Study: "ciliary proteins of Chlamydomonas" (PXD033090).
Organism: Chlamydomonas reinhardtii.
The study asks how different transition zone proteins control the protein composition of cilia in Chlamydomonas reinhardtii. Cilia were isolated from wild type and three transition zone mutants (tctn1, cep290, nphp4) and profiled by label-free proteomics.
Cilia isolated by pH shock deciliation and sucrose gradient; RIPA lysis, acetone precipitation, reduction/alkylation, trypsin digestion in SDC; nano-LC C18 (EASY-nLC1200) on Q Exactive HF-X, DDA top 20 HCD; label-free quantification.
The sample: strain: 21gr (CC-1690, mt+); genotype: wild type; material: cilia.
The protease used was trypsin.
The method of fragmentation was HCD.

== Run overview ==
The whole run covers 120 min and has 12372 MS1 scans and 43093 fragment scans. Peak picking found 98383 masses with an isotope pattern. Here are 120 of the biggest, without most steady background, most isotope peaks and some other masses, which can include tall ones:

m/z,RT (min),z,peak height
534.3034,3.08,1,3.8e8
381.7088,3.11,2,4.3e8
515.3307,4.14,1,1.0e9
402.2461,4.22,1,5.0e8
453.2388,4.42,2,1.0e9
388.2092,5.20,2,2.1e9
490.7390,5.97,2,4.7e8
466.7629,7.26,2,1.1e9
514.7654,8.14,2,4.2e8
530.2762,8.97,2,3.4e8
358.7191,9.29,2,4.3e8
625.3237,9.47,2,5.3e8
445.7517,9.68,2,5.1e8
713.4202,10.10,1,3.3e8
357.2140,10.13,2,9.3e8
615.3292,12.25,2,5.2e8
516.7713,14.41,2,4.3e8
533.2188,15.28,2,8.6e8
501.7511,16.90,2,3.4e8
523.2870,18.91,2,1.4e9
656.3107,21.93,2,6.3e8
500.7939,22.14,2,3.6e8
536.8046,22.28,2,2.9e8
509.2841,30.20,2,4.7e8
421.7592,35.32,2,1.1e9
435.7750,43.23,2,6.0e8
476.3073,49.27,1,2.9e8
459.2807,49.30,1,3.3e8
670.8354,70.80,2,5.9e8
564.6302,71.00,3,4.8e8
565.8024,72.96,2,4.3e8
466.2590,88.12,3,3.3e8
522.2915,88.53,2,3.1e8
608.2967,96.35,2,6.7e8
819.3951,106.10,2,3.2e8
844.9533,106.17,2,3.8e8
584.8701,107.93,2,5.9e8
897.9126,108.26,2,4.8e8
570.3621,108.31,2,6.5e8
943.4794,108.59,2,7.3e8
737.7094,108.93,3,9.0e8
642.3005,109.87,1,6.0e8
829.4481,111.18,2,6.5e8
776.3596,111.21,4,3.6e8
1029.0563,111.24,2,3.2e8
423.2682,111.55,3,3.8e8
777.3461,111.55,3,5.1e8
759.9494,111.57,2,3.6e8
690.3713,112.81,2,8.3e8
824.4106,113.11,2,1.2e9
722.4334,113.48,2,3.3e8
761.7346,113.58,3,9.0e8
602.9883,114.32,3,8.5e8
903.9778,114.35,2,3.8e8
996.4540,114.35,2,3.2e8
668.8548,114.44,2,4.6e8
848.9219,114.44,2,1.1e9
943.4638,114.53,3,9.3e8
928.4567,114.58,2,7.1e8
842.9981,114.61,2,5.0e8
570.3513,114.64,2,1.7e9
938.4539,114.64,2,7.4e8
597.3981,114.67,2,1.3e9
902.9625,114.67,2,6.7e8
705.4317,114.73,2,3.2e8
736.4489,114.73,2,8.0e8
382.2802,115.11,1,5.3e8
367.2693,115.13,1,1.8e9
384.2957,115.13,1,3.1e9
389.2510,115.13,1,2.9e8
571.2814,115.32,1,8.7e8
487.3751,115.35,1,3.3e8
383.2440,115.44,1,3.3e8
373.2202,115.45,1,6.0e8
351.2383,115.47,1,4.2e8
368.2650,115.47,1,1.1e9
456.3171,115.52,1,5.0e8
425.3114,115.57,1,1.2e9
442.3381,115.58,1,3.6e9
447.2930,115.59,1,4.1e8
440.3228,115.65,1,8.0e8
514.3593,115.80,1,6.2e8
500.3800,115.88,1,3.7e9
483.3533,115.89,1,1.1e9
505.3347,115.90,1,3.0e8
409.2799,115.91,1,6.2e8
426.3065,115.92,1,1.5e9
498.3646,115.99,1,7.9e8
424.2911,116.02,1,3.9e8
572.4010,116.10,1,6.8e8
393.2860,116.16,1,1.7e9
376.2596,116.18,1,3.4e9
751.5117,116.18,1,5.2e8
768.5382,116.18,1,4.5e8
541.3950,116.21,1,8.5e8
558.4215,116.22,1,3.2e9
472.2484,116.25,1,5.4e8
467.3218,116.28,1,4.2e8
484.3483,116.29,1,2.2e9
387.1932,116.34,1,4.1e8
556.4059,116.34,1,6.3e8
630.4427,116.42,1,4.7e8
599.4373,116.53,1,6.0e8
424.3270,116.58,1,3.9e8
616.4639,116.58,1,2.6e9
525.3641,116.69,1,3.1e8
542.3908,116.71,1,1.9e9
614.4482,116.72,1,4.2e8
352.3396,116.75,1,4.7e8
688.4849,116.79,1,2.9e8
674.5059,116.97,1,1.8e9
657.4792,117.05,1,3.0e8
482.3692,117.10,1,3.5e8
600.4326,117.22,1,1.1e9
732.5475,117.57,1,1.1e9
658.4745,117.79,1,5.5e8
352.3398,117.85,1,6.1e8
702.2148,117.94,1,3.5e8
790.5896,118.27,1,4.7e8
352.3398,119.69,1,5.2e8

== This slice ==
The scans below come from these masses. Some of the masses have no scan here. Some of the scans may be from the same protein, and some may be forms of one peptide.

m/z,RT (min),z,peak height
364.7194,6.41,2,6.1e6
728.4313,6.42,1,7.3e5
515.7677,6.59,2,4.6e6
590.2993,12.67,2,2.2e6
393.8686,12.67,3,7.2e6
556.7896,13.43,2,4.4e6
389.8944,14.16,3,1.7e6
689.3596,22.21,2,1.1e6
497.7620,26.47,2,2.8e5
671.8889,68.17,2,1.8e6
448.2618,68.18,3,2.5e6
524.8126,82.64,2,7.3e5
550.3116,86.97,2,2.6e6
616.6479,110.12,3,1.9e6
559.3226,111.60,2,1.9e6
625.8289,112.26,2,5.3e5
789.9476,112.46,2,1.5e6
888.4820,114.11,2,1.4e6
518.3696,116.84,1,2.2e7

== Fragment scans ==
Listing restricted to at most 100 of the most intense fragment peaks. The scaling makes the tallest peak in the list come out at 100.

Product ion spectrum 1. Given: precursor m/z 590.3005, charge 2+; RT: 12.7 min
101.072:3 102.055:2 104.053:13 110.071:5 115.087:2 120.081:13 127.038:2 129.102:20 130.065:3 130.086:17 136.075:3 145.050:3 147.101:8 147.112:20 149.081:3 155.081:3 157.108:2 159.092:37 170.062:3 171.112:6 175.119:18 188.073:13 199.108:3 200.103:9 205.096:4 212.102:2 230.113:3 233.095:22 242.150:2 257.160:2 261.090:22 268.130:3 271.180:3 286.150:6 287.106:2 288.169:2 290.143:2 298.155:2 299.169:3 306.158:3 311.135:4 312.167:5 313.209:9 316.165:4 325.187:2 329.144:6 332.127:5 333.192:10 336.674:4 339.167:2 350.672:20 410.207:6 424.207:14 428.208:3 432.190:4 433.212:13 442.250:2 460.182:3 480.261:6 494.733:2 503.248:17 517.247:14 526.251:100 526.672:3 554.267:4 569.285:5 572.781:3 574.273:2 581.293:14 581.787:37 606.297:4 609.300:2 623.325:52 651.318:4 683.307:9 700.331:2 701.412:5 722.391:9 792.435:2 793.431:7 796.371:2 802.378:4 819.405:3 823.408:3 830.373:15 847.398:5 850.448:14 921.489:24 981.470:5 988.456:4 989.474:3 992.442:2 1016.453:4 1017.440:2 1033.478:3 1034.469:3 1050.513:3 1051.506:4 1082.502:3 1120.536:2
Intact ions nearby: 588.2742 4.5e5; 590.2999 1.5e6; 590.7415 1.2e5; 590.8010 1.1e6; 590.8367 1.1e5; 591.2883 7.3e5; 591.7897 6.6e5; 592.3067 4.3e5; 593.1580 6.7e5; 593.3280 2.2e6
Leading candidate: RREEEFWK
Posterior probability: 0.99
Other candidates: none found
From: Trichohyalin-plectin-homology domain-containing protein (CHLRE_02g073500v5, A0A2K3DZY8)
Annotation: 147.112 -> y(1); 333.192 -> y(2); 480.261 -> y(3); 609.300 -> y(4); 313.209 -> b(2); 442.250 -> b(3); 286.150 -> b(4)^2; 700.331 -> b(5); 350.672 -> b(5)^2; 847.398 -> b(6); 424.207 -> b(6)^2; 1033.478 -> b(7); 517.247 -> b(7)^2; 129.102 -> y(1)-H2O; 130.086 -> y(1)-NH3; 316.165 -> y(2)-NH3; 503.248 -> y(7)-H2O^2; 554.267 -> b(4)-NH3; 683.307 -> b(5)-NH3; 830.373 -> b(6)-NH3; 1016.453 -> b(7)-NH3; 819.405 -> a(6); 581.293 -> parent-H2O^2; 581.787 -> parent-NH3^2; 102.055 -> Imm-E; 120.081 -> Imm-F; 159.092 -> Imm-W

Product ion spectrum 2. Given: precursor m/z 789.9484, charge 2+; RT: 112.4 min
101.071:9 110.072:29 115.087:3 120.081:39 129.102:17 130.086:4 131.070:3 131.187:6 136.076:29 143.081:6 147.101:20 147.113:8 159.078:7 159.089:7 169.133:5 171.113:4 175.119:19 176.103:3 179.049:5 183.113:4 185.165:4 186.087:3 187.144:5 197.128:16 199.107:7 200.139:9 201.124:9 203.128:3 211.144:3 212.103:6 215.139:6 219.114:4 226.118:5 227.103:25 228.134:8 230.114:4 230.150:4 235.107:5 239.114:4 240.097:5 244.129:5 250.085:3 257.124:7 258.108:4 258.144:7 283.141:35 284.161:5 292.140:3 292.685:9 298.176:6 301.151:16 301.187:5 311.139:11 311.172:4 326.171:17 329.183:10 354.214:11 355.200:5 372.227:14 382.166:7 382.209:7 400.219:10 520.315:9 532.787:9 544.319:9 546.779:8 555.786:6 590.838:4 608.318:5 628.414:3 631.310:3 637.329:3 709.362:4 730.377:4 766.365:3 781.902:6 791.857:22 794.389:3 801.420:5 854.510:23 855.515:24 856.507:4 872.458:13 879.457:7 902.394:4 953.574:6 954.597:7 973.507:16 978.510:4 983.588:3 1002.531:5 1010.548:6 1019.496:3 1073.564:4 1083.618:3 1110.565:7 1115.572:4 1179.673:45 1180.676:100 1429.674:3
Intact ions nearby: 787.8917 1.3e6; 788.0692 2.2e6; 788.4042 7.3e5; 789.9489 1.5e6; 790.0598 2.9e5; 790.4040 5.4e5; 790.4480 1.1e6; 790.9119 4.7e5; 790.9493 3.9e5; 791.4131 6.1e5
Leading candidate: AATGVPEVPEAVVALR
Posterior probability: 0.99
Other candidates: none found
From: Uncharacterized protein (CHLRE_11g468900v5, A0A2K3D867)
Annotation: 175.119 -> y(1); 628.414 -> y(6); 854.510 -> y(8); 953.574 -> y(9); 1179.673 -> y(11); 143.081 -> b(2); 244.129 -> b(3); 301.151 -> b(4); 400.219 -> b(5); 226.118 -> b(3)-H2O; 283.141 -> b(4)-H2O; 382.209 -> b(5)-H2O; 115.087 -> a(2); 855.515 -> y(8) iso1

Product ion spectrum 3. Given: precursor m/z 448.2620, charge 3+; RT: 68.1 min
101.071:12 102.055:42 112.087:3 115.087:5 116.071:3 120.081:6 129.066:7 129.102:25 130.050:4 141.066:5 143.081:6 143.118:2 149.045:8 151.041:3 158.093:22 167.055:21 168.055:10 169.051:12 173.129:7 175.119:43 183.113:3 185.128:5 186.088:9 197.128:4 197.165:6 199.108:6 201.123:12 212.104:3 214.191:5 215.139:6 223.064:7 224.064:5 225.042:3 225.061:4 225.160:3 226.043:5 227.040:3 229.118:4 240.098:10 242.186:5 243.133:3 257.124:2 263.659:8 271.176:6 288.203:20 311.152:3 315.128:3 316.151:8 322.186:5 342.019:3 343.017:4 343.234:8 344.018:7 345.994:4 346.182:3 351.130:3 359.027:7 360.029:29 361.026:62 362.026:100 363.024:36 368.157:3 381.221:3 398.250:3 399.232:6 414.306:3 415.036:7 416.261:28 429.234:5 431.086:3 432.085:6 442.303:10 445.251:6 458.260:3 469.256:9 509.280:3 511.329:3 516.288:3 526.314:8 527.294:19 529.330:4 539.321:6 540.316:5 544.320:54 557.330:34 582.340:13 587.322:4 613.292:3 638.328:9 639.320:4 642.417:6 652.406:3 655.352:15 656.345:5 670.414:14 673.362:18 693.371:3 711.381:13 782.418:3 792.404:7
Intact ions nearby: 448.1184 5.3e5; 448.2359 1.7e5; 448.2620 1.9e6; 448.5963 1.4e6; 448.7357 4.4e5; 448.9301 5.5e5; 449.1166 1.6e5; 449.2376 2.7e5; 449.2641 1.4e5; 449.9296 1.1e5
Leading candidate: KITVDLEQQLR
Posterior probability: 0.99
Other candidates: none found
From: Trichohyalin-plectin-homology domain-containing protein (CHLRE_02g073500v5, A0A2K3DZY8)
Annotation: 175.119 -> y(1); 288.203 -> y(2); 416.261 -> y(3); 544.320 -> y(4); 673.362 -> y(5); 242.186 -> b(2); 343.234 -> b(3); 442.303 -> b(4); 557.330 -> b(5); 670.414 -> b(6); 158.093 -> y(1)-NH3; 271.176 -> y(2)-NH3; 398.250 -> y(3)-H2O; 399.232 -> y(3)-NH3; 527.294 -> y(4)-NH3; 655.352 -> y(5)-H2O; 225.160 -> b(2)-NH3; 539.321 -> b(5)-H2O; 652.406 -> b(6)-H2O; 214.191 -> a(2); 414.306 -> a(4); 642.417 -> a(6); 316.151 -> int TVD; 429.234 -> int ITVD; 101.071 -> Imm-Q; 102.055 -> Imm-E; 112.087 -> Imm-R-NH3

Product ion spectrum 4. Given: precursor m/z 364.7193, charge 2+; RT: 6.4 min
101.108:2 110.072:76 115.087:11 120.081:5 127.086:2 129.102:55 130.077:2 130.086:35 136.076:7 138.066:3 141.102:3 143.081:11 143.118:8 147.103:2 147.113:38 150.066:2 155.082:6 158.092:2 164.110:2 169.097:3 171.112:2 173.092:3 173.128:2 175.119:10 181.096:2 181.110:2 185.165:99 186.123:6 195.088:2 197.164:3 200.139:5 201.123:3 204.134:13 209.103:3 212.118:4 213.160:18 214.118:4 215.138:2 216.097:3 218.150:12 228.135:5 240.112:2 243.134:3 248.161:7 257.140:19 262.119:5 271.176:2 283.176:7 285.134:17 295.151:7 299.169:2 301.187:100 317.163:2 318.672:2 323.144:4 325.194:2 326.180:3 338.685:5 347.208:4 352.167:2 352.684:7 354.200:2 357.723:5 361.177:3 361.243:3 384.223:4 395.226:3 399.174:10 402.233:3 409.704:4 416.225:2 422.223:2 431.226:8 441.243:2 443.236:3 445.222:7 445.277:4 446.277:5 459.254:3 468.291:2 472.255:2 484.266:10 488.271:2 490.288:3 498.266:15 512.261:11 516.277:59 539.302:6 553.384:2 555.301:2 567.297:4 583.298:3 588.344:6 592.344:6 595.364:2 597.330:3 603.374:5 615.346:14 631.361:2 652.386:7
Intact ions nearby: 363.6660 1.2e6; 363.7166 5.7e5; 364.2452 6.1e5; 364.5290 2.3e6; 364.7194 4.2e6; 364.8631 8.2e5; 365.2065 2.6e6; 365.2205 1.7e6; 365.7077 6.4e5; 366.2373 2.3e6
Leading candidate: LVGGTPGK
Posterior probability: 0.99
Other candidates: none found
From: Trichohyalin-plectin-homology domain-containing protein (CHLRE_02g073500v5, A0A2K3DZY8)
Annotation: 147.113 -> y(1); 204.134 -> y(2); 301.187 -> y(3); 402.233 -> y(4); 459.254 -> y(5); 516.277 -> y(6); 615.346 -> y(7); 213.160 -> b(2); 129.102 -> y(1)-H2O; 130.086 -> y(1)-NH3; 186.123 -> y(2)-H2O; 283.176 -> y(3)-H2O; 384.223 -> y(4)-H2O; 441.243 -> y(5)-H2O; 498.266 -> y(6)-H2O; 597.330 -> y(7)-H2O; 299.169 -> y(7)-H2O^2; 185.165 -> a(2); 127.086 -> int PG-CO; 155.082 -> int PG; 214.118 -> int VGG; 216.097 -> int GGT; 101.108 -> Imm-K
Probable co-eluting peptide: HFGGIAK (2+, m/z 365.21): 218.150 -> y(2); 285.134 -> b(2); 445.277 -> y(5); 512.261 -> b(5); 583.298 -> b(6); 592.344 -> y(6)

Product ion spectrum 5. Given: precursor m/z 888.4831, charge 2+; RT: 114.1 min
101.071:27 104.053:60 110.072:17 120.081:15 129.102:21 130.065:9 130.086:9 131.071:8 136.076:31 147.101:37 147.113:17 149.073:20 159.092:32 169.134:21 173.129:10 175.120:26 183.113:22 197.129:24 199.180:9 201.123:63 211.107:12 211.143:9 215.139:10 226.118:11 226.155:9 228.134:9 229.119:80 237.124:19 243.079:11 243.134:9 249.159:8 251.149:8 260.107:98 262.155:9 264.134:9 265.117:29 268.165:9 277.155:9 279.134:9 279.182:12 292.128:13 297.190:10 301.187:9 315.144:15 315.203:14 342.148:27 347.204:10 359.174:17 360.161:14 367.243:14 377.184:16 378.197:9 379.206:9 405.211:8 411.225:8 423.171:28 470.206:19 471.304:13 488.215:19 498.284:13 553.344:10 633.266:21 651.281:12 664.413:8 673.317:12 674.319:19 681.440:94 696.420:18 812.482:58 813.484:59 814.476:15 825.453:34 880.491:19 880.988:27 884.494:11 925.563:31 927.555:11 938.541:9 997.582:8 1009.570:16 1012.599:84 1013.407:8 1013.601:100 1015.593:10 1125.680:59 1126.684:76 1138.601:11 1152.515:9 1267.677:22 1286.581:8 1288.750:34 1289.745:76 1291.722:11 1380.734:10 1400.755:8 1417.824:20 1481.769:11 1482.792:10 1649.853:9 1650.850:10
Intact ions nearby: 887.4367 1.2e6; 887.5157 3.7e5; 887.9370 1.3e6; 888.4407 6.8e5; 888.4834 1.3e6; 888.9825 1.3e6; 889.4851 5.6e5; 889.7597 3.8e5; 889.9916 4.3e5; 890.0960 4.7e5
Leading candidate: EVMQYLSIMPIRPAK
Posterior probability: 0.99
Other candidates: none found
From: Trichohyalin-plectin-homology domain-containing protein (CHLRE_02g073500v5, A0A2K3DZY8)
Annotation: 147.113 -> y(1); 315.203 -> y(3); 471.304 -> y(4); 681.440 -> y(6); 812.482 -> y(7); 925.563 -> y(8); 1012.599 -> y(9); 1125.680 -> y(10); 1288.750 -> y(11); 229.119 -> b(2); 360.161 -> b(3); 488.215 -> b(4); 651.281 -> b(5); 129.102 -> y(1)-H2O; 130.086 -> y(1)-NH3; 297.190 -> y(3)-H2O; 664.413 -> y(6)-NH3; 498.284 -> y(9)-NH3^2; 211.107 -> b(2)-H2O; 342.148 -> b(3)-H2O; 470.206 -> b(4)-H2O; 633.266 -> b(5)-H2O; 201.123 -> a(2); 359.174 -> int VMQ; 367.243 -> int PIR; 405.211 -> int QYL; 423.171 -> int MQY; 101.071 -> Imm-Q; 104.053 -> Imm-M; 136.076 -> Imm-Y; 813.484 -> y(7) iso1; 1013.601 -> y(9) iso1; 1126.684 -> y(10) iso1

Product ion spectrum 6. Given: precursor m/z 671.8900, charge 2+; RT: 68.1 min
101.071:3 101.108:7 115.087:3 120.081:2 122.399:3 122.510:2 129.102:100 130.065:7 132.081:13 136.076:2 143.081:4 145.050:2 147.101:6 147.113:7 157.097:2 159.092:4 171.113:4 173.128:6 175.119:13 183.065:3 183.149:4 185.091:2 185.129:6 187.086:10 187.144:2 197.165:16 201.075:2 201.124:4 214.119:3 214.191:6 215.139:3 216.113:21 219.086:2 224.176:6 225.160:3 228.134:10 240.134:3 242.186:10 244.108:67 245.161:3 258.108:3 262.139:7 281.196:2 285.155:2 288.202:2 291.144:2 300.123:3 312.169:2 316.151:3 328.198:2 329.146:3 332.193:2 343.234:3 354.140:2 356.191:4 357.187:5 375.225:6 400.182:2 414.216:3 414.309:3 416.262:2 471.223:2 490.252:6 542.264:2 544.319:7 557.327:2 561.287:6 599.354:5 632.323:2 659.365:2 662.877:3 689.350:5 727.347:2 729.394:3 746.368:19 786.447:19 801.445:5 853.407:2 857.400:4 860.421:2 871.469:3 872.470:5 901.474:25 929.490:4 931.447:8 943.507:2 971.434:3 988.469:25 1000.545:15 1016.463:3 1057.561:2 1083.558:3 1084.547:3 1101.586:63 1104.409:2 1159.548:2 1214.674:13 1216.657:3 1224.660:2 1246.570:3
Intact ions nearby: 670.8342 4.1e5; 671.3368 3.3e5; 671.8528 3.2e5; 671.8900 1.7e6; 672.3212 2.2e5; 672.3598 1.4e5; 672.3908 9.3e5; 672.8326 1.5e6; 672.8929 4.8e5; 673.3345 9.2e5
Same neutral mass as scan 3, at another charge and at about the same time. The peaks in common include scan 3's b(2), b(3), b(5), y(1), y(2), y(3) and y(4).
Leading candidate: KITVDLEQQLR
Posterior probability: 0.99
Other candidates: none found
From: Trichohyalin-plectin-homology domain-containing protein (CHLRE_02g073500v5, A0A2K3DZY8)
Annotation: 175.119 -> y(1); 288.202 -> y(2); 416.262 -> y(3); 544.319 -> y(4); 786.447 -> y(6); 901.474 -> y(7); 1000.545 -> y(8); 1101.586 -> y(9); 1214.674 -> y(10); 242.186 -> b(2); 343.234 -> b(3); 557.327 -> b(5); 224.176 -> b(2)-H2O; 225.160 -> b(2)-NH3; 101.108 -> a(1); 214.191 -> a(2); 662.877 -> parent-H2O^2; 316.151 -> int TVD; 101.071 -> Imm-Q
Probable co-eluting peptide: GWLGGQGGAADLDK (2+, m/z 672.83): 147.113 -> y(1); 244.108 -> b(2); 262.139 -> y(2); 375.225 -> y(3); 414.216 -> b(4); 490.252 -> y(4); 561.287 -> y(5); 632.323 -> y(6); 689.350 -> y(7); 746.368 -> y(8); 931.447 -> y(10); 988.469 -> y(11)

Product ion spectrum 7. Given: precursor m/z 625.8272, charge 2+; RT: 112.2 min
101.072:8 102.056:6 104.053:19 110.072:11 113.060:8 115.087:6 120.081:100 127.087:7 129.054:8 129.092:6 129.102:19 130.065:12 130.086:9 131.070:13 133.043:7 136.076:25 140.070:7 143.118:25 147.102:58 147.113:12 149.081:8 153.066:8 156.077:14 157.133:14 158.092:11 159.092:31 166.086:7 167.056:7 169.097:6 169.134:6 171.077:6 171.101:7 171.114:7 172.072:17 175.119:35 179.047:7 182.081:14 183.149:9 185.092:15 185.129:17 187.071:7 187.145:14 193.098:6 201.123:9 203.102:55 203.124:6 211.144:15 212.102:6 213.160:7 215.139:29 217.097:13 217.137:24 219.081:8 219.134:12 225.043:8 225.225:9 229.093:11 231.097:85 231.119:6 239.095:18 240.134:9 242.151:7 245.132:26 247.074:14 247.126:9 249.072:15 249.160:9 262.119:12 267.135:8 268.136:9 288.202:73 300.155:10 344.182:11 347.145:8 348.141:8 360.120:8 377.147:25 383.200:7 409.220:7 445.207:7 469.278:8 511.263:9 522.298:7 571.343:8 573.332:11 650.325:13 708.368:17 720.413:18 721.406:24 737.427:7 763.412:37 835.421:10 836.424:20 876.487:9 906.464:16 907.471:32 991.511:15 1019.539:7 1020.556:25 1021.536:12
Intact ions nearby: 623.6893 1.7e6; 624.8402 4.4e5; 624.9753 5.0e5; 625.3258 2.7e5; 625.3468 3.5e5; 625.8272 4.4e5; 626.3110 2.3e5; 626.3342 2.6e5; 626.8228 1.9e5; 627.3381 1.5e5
Leading candidate: TEIADFGIDLR with an M+1 precursor
Posterior probability: 0.99
Other candidates: none found
From: Uncharacterized protein (CHLRE_11g468900v5, A0A2K3D867)
Annotation: 175.119 -> y(1); 288.202 -> y(2); 573.332 -> y(5); 720.413 -> y(6); 835.421 -> y(7); 906.464 -> y(8); 1019.539 -> y(9); 231.097 -> b(2); 344.182 -> b(3); 158.092 -> y(1)-NH3; 409.220 -> y(7)-H2O^2; 203.102 -> a(2); 300.155 -> int IAD; 102.056 -> Imm-E; 120.081 -> Imm-F; 836.424 -> y(7) iso1; 907.471 -> y(8) iso1

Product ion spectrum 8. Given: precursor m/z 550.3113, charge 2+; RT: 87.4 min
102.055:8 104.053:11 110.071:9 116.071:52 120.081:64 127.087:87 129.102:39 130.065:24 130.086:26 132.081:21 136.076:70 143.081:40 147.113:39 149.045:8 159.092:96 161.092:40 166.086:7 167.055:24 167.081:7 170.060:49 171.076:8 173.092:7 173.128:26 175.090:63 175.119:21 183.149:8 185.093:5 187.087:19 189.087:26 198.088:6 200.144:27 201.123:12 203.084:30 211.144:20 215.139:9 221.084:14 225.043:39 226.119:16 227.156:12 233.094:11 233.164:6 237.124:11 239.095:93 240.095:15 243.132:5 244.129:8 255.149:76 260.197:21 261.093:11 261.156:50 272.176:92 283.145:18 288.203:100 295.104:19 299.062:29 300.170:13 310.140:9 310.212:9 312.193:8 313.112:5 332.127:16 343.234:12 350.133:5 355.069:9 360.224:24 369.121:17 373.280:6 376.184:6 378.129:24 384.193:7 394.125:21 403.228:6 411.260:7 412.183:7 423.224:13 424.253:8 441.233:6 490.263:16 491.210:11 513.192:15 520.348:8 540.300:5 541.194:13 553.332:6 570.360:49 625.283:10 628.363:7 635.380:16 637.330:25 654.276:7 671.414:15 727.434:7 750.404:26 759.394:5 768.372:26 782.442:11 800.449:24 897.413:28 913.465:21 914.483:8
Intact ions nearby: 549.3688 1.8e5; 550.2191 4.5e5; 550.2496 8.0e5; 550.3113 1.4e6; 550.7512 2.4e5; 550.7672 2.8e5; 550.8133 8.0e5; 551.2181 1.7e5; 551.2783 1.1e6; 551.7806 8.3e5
Leading candidate: WLETPLVNK
Posterior probability: 0.99
Other candidates: none found
From: Trichohyalin-plectin-homology domain-containing protein (CHLRE_02g073500v5, A0A2K3DZY8)
Annotation: 147.113 -> y(1); 261.156 -> y(2); 360.224 -> y(3); 570.360 -> y(5); 671.414 -> y(6); 800.449 -> y(7); 300.170 -> b(2); 129.102 -> y(1)-H2O; 130.086 -> y(1)-NH3; 244.129 -> y(2)-NH3; 553.332 -> y(5)-NH3; 782.442 -> y(7)-H2O; 272.176 -> a(2); 310.212 -> int PLV; 312.193 -> int TPL; 411.260 -> int TPLV; 424.253 -> int PLVN; 441.233 -> int LETP; 102.055 -> Imm-E; 159.092 -> Imm-W
Probable co-eluting peptide: AMEMFSDLR (2+, m/z 550.25): 175.119 -> y(1); 203.084 -> b(2); 288.203 -> y(2); 332.127 -> b(3); 403.228 -> y(3); 490.263 -> y(4); 637.330 -> y(5); 768.372 -> y(6); 897.413 -> y(7)

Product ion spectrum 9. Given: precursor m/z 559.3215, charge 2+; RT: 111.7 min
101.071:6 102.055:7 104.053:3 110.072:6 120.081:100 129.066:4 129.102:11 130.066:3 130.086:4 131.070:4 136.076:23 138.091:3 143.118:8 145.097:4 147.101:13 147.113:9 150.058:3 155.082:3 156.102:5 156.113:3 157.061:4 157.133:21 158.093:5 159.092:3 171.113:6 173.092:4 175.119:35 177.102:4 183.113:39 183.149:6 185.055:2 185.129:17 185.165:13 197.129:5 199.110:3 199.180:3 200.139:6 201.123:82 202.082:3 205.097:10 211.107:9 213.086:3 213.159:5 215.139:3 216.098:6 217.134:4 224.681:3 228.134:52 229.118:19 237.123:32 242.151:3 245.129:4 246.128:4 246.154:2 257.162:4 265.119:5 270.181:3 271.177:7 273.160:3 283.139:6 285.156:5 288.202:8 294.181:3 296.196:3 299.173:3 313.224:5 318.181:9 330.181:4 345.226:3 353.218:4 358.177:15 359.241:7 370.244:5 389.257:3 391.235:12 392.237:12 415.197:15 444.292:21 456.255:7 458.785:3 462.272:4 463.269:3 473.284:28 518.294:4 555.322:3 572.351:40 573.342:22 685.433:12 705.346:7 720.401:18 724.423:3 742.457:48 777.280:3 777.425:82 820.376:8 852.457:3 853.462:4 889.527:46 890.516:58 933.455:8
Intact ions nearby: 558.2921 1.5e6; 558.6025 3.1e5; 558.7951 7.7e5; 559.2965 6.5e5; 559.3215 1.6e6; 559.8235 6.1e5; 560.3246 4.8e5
Leading candidate: AGVLGFEGVLR
Posterior probability: 0.99
Other candidates: none found
From: Uncharacterized protein (CHLRE_11g468900v5, A0A2K3D867)
Annotation: 175.119 -> y(1); 288.202 -> y(2); 444.292 -> y(4); 573.342 -> y(5); 720.401 -> y(6); 777.425 -> y(7); 890.516 -> y(8); 129.066 -> b(2); 228.134 -> b(3); 158.093 -> y(1)-NH3; 271.177 -> y(2)-NH3; 370.244 -> y(3)-NH3; 555.322 -> y(5)-H2O; 101.071 -> a(2); 200.139 -> a(3); 270.181 -> int GVL; 318.181 -> int LGF; 102.055 -> Imm-E; 120.081 -> Imm-F
Probable co-eluting peptide: EVFGLVNALR (2+, m/z 559.32): 229.118 -> b(2); 359.241 -> y(3); 473.284 -> y(4); 572.351 -> y(5); 685.433 -> y(6); 742.457 -> y(7); 889.527 -> y(8)

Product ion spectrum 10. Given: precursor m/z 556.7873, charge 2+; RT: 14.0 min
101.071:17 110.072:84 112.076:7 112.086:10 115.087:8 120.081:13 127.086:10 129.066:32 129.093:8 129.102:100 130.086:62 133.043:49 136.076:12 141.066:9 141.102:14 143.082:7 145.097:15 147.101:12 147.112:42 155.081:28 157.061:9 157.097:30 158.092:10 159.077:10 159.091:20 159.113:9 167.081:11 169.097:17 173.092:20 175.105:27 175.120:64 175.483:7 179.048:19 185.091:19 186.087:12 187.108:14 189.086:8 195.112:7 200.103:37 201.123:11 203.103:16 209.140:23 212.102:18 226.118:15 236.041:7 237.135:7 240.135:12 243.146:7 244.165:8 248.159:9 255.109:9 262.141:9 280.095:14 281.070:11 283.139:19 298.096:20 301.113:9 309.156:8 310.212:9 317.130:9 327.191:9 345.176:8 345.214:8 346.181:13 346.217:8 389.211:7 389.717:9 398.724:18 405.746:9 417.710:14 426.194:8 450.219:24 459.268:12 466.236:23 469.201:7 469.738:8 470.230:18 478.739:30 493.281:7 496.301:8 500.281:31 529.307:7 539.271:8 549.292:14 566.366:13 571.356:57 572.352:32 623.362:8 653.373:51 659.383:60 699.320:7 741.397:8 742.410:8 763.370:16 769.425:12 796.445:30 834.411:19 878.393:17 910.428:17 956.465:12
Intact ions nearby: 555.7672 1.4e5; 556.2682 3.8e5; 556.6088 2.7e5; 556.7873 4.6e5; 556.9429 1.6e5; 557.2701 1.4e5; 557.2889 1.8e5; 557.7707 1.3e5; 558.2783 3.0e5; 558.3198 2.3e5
Leading candidate: GVC[Carbamidomethyl]HSLLGNR
Posterior probability: 0.99
Other candidates: none found
From: Uncharacterized protein (CHLRE_11g468900v5, A0A2K3D867)
Annotation: 175.120 -> y(1); 346.181 -> y(3); 459.268 -> y(4); 572.352 -> y(5); 659.383 -> y(6); 796.445 -> y(7); 398.724 -> y(7)^2; 956.465 -> y(8); 478.739 -> y(8)^2; 157.097 -> b(2); 317.130 -> b(3); 469.738 -> b(9)^2; 158.092 -> y(1)-NH3; 389.717 -> y(7)-H2O^2; 470.230 -> y(8)-NH3^2; 129.102 -> a(2); 110.072 -> Imm-H; 112.086 -> Imm-R-NH3; 133.043 -> Imm-C(cam)

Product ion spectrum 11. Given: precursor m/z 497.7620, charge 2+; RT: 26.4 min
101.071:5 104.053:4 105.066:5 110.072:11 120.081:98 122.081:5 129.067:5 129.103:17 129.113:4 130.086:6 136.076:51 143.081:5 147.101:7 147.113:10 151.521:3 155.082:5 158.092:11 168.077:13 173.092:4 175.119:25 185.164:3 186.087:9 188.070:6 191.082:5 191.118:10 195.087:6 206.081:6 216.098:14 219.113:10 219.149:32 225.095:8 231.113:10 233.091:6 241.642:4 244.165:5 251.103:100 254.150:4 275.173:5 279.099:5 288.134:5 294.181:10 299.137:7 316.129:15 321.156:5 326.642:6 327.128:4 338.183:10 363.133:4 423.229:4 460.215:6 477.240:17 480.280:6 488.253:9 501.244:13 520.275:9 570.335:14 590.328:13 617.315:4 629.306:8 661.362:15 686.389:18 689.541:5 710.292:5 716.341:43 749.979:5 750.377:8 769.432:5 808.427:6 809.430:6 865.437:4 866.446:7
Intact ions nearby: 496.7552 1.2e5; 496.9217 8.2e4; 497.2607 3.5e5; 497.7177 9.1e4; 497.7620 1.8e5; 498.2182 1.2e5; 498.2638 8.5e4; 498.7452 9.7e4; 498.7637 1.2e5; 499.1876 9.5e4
Leading candidate: QGFALNTSR with an M+1 precursor
Posterior probability: 0.99
Other candidates: none found
From: Uncharacterized protein (CHLRE_11g468900v5, A0A2K3D867)
Annotation: 175.119 -> y(1); 477.240 -> y(4); 590.328 -> y(5); 661.362 -> y(6); 808.427 -> y(7); 186.087 -> b(2); 460.215 -> y(4)-NH3; 168.077 -> b(2)-H2O; 316.129 -> b(3)-NH3; 101.071 -> a(1); 158.092 -> a(2); 488.253 -> parent-H2O^2; 120.081 -> Imm-F; 129.113 -> Imm-R; 809.430 -> y(7) iso1

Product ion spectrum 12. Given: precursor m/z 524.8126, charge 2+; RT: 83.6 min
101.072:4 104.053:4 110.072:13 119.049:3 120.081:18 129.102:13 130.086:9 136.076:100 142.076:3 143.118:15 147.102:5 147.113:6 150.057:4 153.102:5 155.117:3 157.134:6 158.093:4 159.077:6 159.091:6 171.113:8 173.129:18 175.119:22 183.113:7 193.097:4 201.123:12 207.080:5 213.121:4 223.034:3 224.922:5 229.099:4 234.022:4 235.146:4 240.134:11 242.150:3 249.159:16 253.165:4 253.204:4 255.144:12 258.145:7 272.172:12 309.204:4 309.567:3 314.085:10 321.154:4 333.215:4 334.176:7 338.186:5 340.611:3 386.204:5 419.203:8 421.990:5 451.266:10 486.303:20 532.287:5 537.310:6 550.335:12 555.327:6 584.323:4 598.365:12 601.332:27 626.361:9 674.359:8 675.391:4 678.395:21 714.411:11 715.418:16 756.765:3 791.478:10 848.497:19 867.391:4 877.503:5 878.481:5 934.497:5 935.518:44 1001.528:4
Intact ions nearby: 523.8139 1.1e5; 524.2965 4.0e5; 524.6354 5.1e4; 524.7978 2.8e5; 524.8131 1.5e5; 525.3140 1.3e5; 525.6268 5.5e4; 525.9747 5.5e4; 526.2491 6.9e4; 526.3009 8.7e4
Leading candidate: ISGIQVLYR
Posterior probability: 0.99
Other candidates: none found
From: Uncharacterized protein (CHLRE_11g468900v5, A0A2K3D867)
Annotation: 175.119 -> y(1); 338.186 -> y(2); 451.266 -> y(3); 550.335 -> y(4); 678.395 -> y(5); 791.478 -> y(6); 848.497 -> y(7); 201.123 -> b(2); 258.145 -> b(3); 158.093 -> y(1)-NH3; 321.154 -> y(2)-NH3; 183.113 -> b(2)-H2O; 240.134 -> b(3)-H2O; 173.129 -> a(2); 242.150 -> int IQ; 386.204 -> int SGIQ; 101.072 -> Imm-Q; 136.076 -> Imm-Y
Probable co-eluting peptide: LGYIDTLPR (2+, m/z 524.30): 171.113 -> b(2); 272.172 -> y(2); 334.176 -> b(3); 486.303 -> y(4); 601.332 -> y(5); 714.411 -> y(6); 934.497 -> y(8)

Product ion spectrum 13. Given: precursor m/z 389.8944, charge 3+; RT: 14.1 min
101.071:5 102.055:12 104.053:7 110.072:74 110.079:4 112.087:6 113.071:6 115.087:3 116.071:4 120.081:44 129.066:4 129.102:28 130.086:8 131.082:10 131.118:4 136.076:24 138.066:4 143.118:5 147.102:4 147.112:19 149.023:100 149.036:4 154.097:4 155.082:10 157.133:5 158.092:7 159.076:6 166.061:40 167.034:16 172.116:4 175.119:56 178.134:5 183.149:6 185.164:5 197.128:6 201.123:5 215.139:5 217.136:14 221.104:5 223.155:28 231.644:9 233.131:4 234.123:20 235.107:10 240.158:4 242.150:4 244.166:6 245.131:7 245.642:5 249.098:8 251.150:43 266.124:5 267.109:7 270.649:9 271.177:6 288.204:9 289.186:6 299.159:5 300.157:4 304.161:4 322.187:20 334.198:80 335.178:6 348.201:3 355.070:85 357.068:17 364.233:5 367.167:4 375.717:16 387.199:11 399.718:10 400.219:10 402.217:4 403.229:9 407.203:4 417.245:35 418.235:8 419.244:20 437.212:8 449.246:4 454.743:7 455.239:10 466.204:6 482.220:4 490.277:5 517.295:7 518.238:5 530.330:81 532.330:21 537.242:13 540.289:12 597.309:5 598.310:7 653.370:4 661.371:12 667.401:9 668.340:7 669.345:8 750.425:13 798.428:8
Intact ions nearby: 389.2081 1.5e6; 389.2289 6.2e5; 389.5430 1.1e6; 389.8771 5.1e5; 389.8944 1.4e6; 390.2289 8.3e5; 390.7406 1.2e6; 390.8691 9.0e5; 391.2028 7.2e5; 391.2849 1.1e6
Leading candidate: KLQHEIMIR
Posterior probability: 0.99
Other candidates: none found
From: Trichohyalin-plectin-homology domain-containing protein (CHLRE_02g073500v5, A0A2K3DZY8)
Annotation: 175.119 -> y(1); 288.204 -> y(2); 419.244 -> y(3); 532.330 -> y(4); 661.371 -> y(5); 798.428 -> y(6); 399.718 -> y(6)^2; 158.092 -> y(1)-NH3; 271.177 -> y(2)-NH3; 402.217 -> y(3)-NH3; 322.187 -> y(5)-H2O^2; 454.743 -> y(7)-H2O^2; 455.239 -> y(7)-NH3^2; 490.277 -> b(4)-NH3; 245.642 -> b(4)-NH3^2; 101.071 -> Imm-Q; 102.055 -> Imm-E; 104.053 -> Imm-M; 110.072 -> Imm-H; 112.087 -> Imm-R-NH3; 400.219 -> y(6)^2 iso1
Probable co-eluting peptide: TGDFPLHQQK (3+, m/z 390.87): 147.112 -> y(1); 159.076 -> b(2); 403.229 -> y(3); 540.289 -> y(4); 653.370 -> y(5); 750.425 -> y(6)

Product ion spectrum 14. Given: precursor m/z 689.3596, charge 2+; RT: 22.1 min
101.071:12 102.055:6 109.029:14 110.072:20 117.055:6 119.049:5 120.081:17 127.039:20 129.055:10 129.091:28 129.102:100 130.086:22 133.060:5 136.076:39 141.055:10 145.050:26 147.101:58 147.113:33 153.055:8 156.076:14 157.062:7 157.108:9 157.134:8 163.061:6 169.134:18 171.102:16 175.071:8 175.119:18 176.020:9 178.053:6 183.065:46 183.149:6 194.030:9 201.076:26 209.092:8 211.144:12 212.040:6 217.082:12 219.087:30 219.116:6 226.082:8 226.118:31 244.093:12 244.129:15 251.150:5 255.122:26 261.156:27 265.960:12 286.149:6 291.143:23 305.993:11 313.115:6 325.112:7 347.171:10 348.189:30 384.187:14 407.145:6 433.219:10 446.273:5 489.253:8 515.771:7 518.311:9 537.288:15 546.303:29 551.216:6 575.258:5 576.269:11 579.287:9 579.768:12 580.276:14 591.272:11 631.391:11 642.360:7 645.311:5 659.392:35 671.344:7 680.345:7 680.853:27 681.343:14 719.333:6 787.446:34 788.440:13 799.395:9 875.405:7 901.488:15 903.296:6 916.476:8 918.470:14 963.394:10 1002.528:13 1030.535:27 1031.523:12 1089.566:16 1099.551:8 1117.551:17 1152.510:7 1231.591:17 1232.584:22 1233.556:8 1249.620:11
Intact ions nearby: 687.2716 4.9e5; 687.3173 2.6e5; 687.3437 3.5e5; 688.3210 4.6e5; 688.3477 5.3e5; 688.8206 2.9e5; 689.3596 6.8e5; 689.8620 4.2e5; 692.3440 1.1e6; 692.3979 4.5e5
Leading candidate: REFLLQNESNK
Posterior probability: 0.99
Other candidates: none found
From: Trichohyalin-plectin-homology domain-containing protein (CHLRE_02g073500v5, A0A2K3DZY8)
Annotation: 147.113 -> y(1); 261.156 -> y(2); 348.189 -> y(3); 591.272 -> y(5); 719.333 -> y(6); 286.149 -> b(2); 433.219 -> b(3); 546.303 -> b(4); 659.392 -> b(5); 787.446 -> b(6); 901.488 -> b(7); 1030.535 -> b(8); 515.771 -> b(8)^2; 1117.551 -> b(9); 1231.591 -> b(10); 129.102 -> y(1)-H2O; 130.086 -> y(1)-NH3; 244.129 -> y(2)-NH3; 642.360 -> b(5)-NH3; 1099.551 -> b(9)-H2O; 518.311 -> a(4); 631.391 -> a(5); 1089.566 -> a(9); 680.345 -> parent-H2O^2; 680.853 -> parent-NH3^2; 101.071 -> Imm-Q; 102.055 -> Imm-E; 120.081 -> Imm-F; 1232.584 -> b(10) iso1

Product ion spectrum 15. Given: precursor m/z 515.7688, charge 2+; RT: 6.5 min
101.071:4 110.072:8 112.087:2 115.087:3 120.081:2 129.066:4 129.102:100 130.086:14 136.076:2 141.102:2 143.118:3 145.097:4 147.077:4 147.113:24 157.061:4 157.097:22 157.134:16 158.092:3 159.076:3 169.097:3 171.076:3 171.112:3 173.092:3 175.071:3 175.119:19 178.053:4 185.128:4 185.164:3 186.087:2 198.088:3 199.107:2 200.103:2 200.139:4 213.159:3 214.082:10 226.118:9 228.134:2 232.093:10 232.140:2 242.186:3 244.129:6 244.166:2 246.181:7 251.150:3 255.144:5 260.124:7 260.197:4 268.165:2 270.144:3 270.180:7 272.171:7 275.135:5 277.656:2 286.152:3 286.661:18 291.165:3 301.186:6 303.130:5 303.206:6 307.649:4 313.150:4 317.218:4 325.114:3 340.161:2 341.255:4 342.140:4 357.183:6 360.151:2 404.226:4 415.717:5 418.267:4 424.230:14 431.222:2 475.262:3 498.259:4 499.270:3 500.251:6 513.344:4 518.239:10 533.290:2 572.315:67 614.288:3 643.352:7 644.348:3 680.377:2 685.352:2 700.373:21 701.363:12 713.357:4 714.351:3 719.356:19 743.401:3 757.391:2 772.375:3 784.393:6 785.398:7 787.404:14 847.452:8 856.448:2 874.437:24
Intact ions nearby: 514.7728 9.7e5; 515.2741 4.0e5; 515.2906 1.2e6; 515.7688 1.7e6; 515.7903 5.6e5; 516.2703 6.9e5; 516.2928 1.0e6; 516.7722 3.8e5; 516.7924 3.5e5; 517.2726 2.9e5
Leading candidate: GVSSGAPATAGR
Posterior probability: 0.99
Other candidates: none found
From: Trichohyalin-plectin-homology domain-containing protein (CHLRE_02g073500v5, A0A2K3DZY8)
Annotation: 175.119 -> y(1); 232.140 -> y(2); 404.226 -> y(4); 475.262 -> y(5); 572.315 -> y(6); 286.661 -> y(6)^2; 643.352 -> y(7); 700.373 -> y(8); 787.404 -> y(9); 874.437 -> y(10); 157.097 -> b(2); 244.129 -> b(3); 158.092 -> y(1)-NH3; 286.152 -> y(3)-NH3; 277.656 -> y(6)-H2O^2; 226.118 -> b(3)-H2O; 313.150 -> b(4)-H2O; 129.102 -> a(2); 101.071 -> int GA-CO; 129.066 -> int GA; 141.102 -> int AP-CO; 145.097 -> int AT-CO; 147.077 -> int SS-CO; 157.061 -> int SS-H2O; 169.097 -> int AP; 173.092 -> int AT; 175.071 -> int SS; 214.082 -> int SSG-H2O; 232.093 -> int SSG; 270.144 -> int PAT; 303.130 -> int SSGA; 112.087 -> Imm-R-NH3
Probable co-eluting peptide: RSTGDPVAVK (2+, m/z 515.29): 147.113 -> y(1); 246.181 -> y(2); 317.218 -> y(3); 614.288 -> b(6); 713.357 -> b(7); 784.393 -> b(8)

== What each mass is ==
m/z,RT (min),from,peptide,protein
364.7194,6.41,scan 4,LVGGTPGK,Trichohyalin-plectin-homology domain-containing protein (A0A2K3DZY8)
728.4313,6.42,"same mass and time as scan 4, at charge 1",LVGGTPGK,Trichohyalin-plectin-homology domain-containing protein (A0A2K3DZY8)
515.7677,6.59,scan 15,GVSSGAPATAGR,Trichohyalin-plectin-homology domain-containing protein (A0A2K3DZY8)
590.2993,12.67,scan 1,RREEEFWK,Trichohyalin-plectin-homology domain-containing protein (A0A2K3DZY8)
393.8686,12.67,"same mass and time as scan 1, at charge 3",RREEEFWK,Trichohyalin-plectin-homology domain-containing protein (A0A2K3DZY8)
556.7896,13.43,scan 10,GVC[Carbamidomethyl]HSLLGNR,Uncharacterized protein (A0A2K3D867)
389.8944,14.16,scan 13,KLQHEIMIR,Trichohyalin-plectin-homology domain-containing protein (A0A2K3DZY8)
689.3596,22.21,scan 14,REFLLQNESNK,Trichohyalin-plectin-homology domain-containing protein (A0A2K3DZY8)
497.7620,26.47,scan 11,QGFALNTSR with an M+1 precursor,Uncharacterized protein (A0A2K3D867)
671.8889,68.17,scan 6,KITVDLEQQLR,Trichohyalin-plectin-homology domain-containing protein (A0A2K3DZY8)
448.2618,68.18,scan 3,KITVDLEQQLR,Trichohyalin-plectin-homology domain-containing protein (A0A2K3DZY8)
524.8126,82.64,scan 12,ISGIQVLYR,Uncharacterized protein (A0A2K3D867)
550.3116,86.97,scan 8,WLETPLVNK,Trichohyalin-plectin-homology domain-containing protein (A0A2K3DZY8)
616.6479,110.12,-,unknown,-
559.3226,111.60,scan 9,AGVLGFEGVLR,Uncharacterized protein (A0A2K3D867)
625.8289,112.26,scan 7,TEIADFGIDLR with an M+1 precursor,Uncharacterized protein (A0A2K3D867)
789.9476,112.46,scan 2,AATGVPEVPEAVVALR,Uncharacterized protein (A0A2K3D867)
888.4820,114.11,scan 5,EVMQYLSIMPIRPAK,Trichohyalin-plectin-homology domain-containing protein (A0A2K3DZY8)
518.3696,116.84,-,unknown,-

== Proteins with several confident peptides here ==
- Scans 1, 3, 4, 5, 6, 8, 13, 14 and 15: 8 peptides of Trichohyalin-plectin-homology domain-containing protein (CHLRE_02g073500v5, A0A2K3DZY8). These scans cover residues 22-33, 89-103, 120-127, 191-198, 216-224, 281-291, 351-359 and 385-395 of its 502 residues.
- Scans 2, 7, 9, 10, 11 and 12: 6 peptides of Uncharacterized protein (CHLRE_11g468900v5, A0A2K3D867). These scans cover residues 37-47, 81-91, 305-313, 477-486, 502-517 and 525-533 of its 654 residues.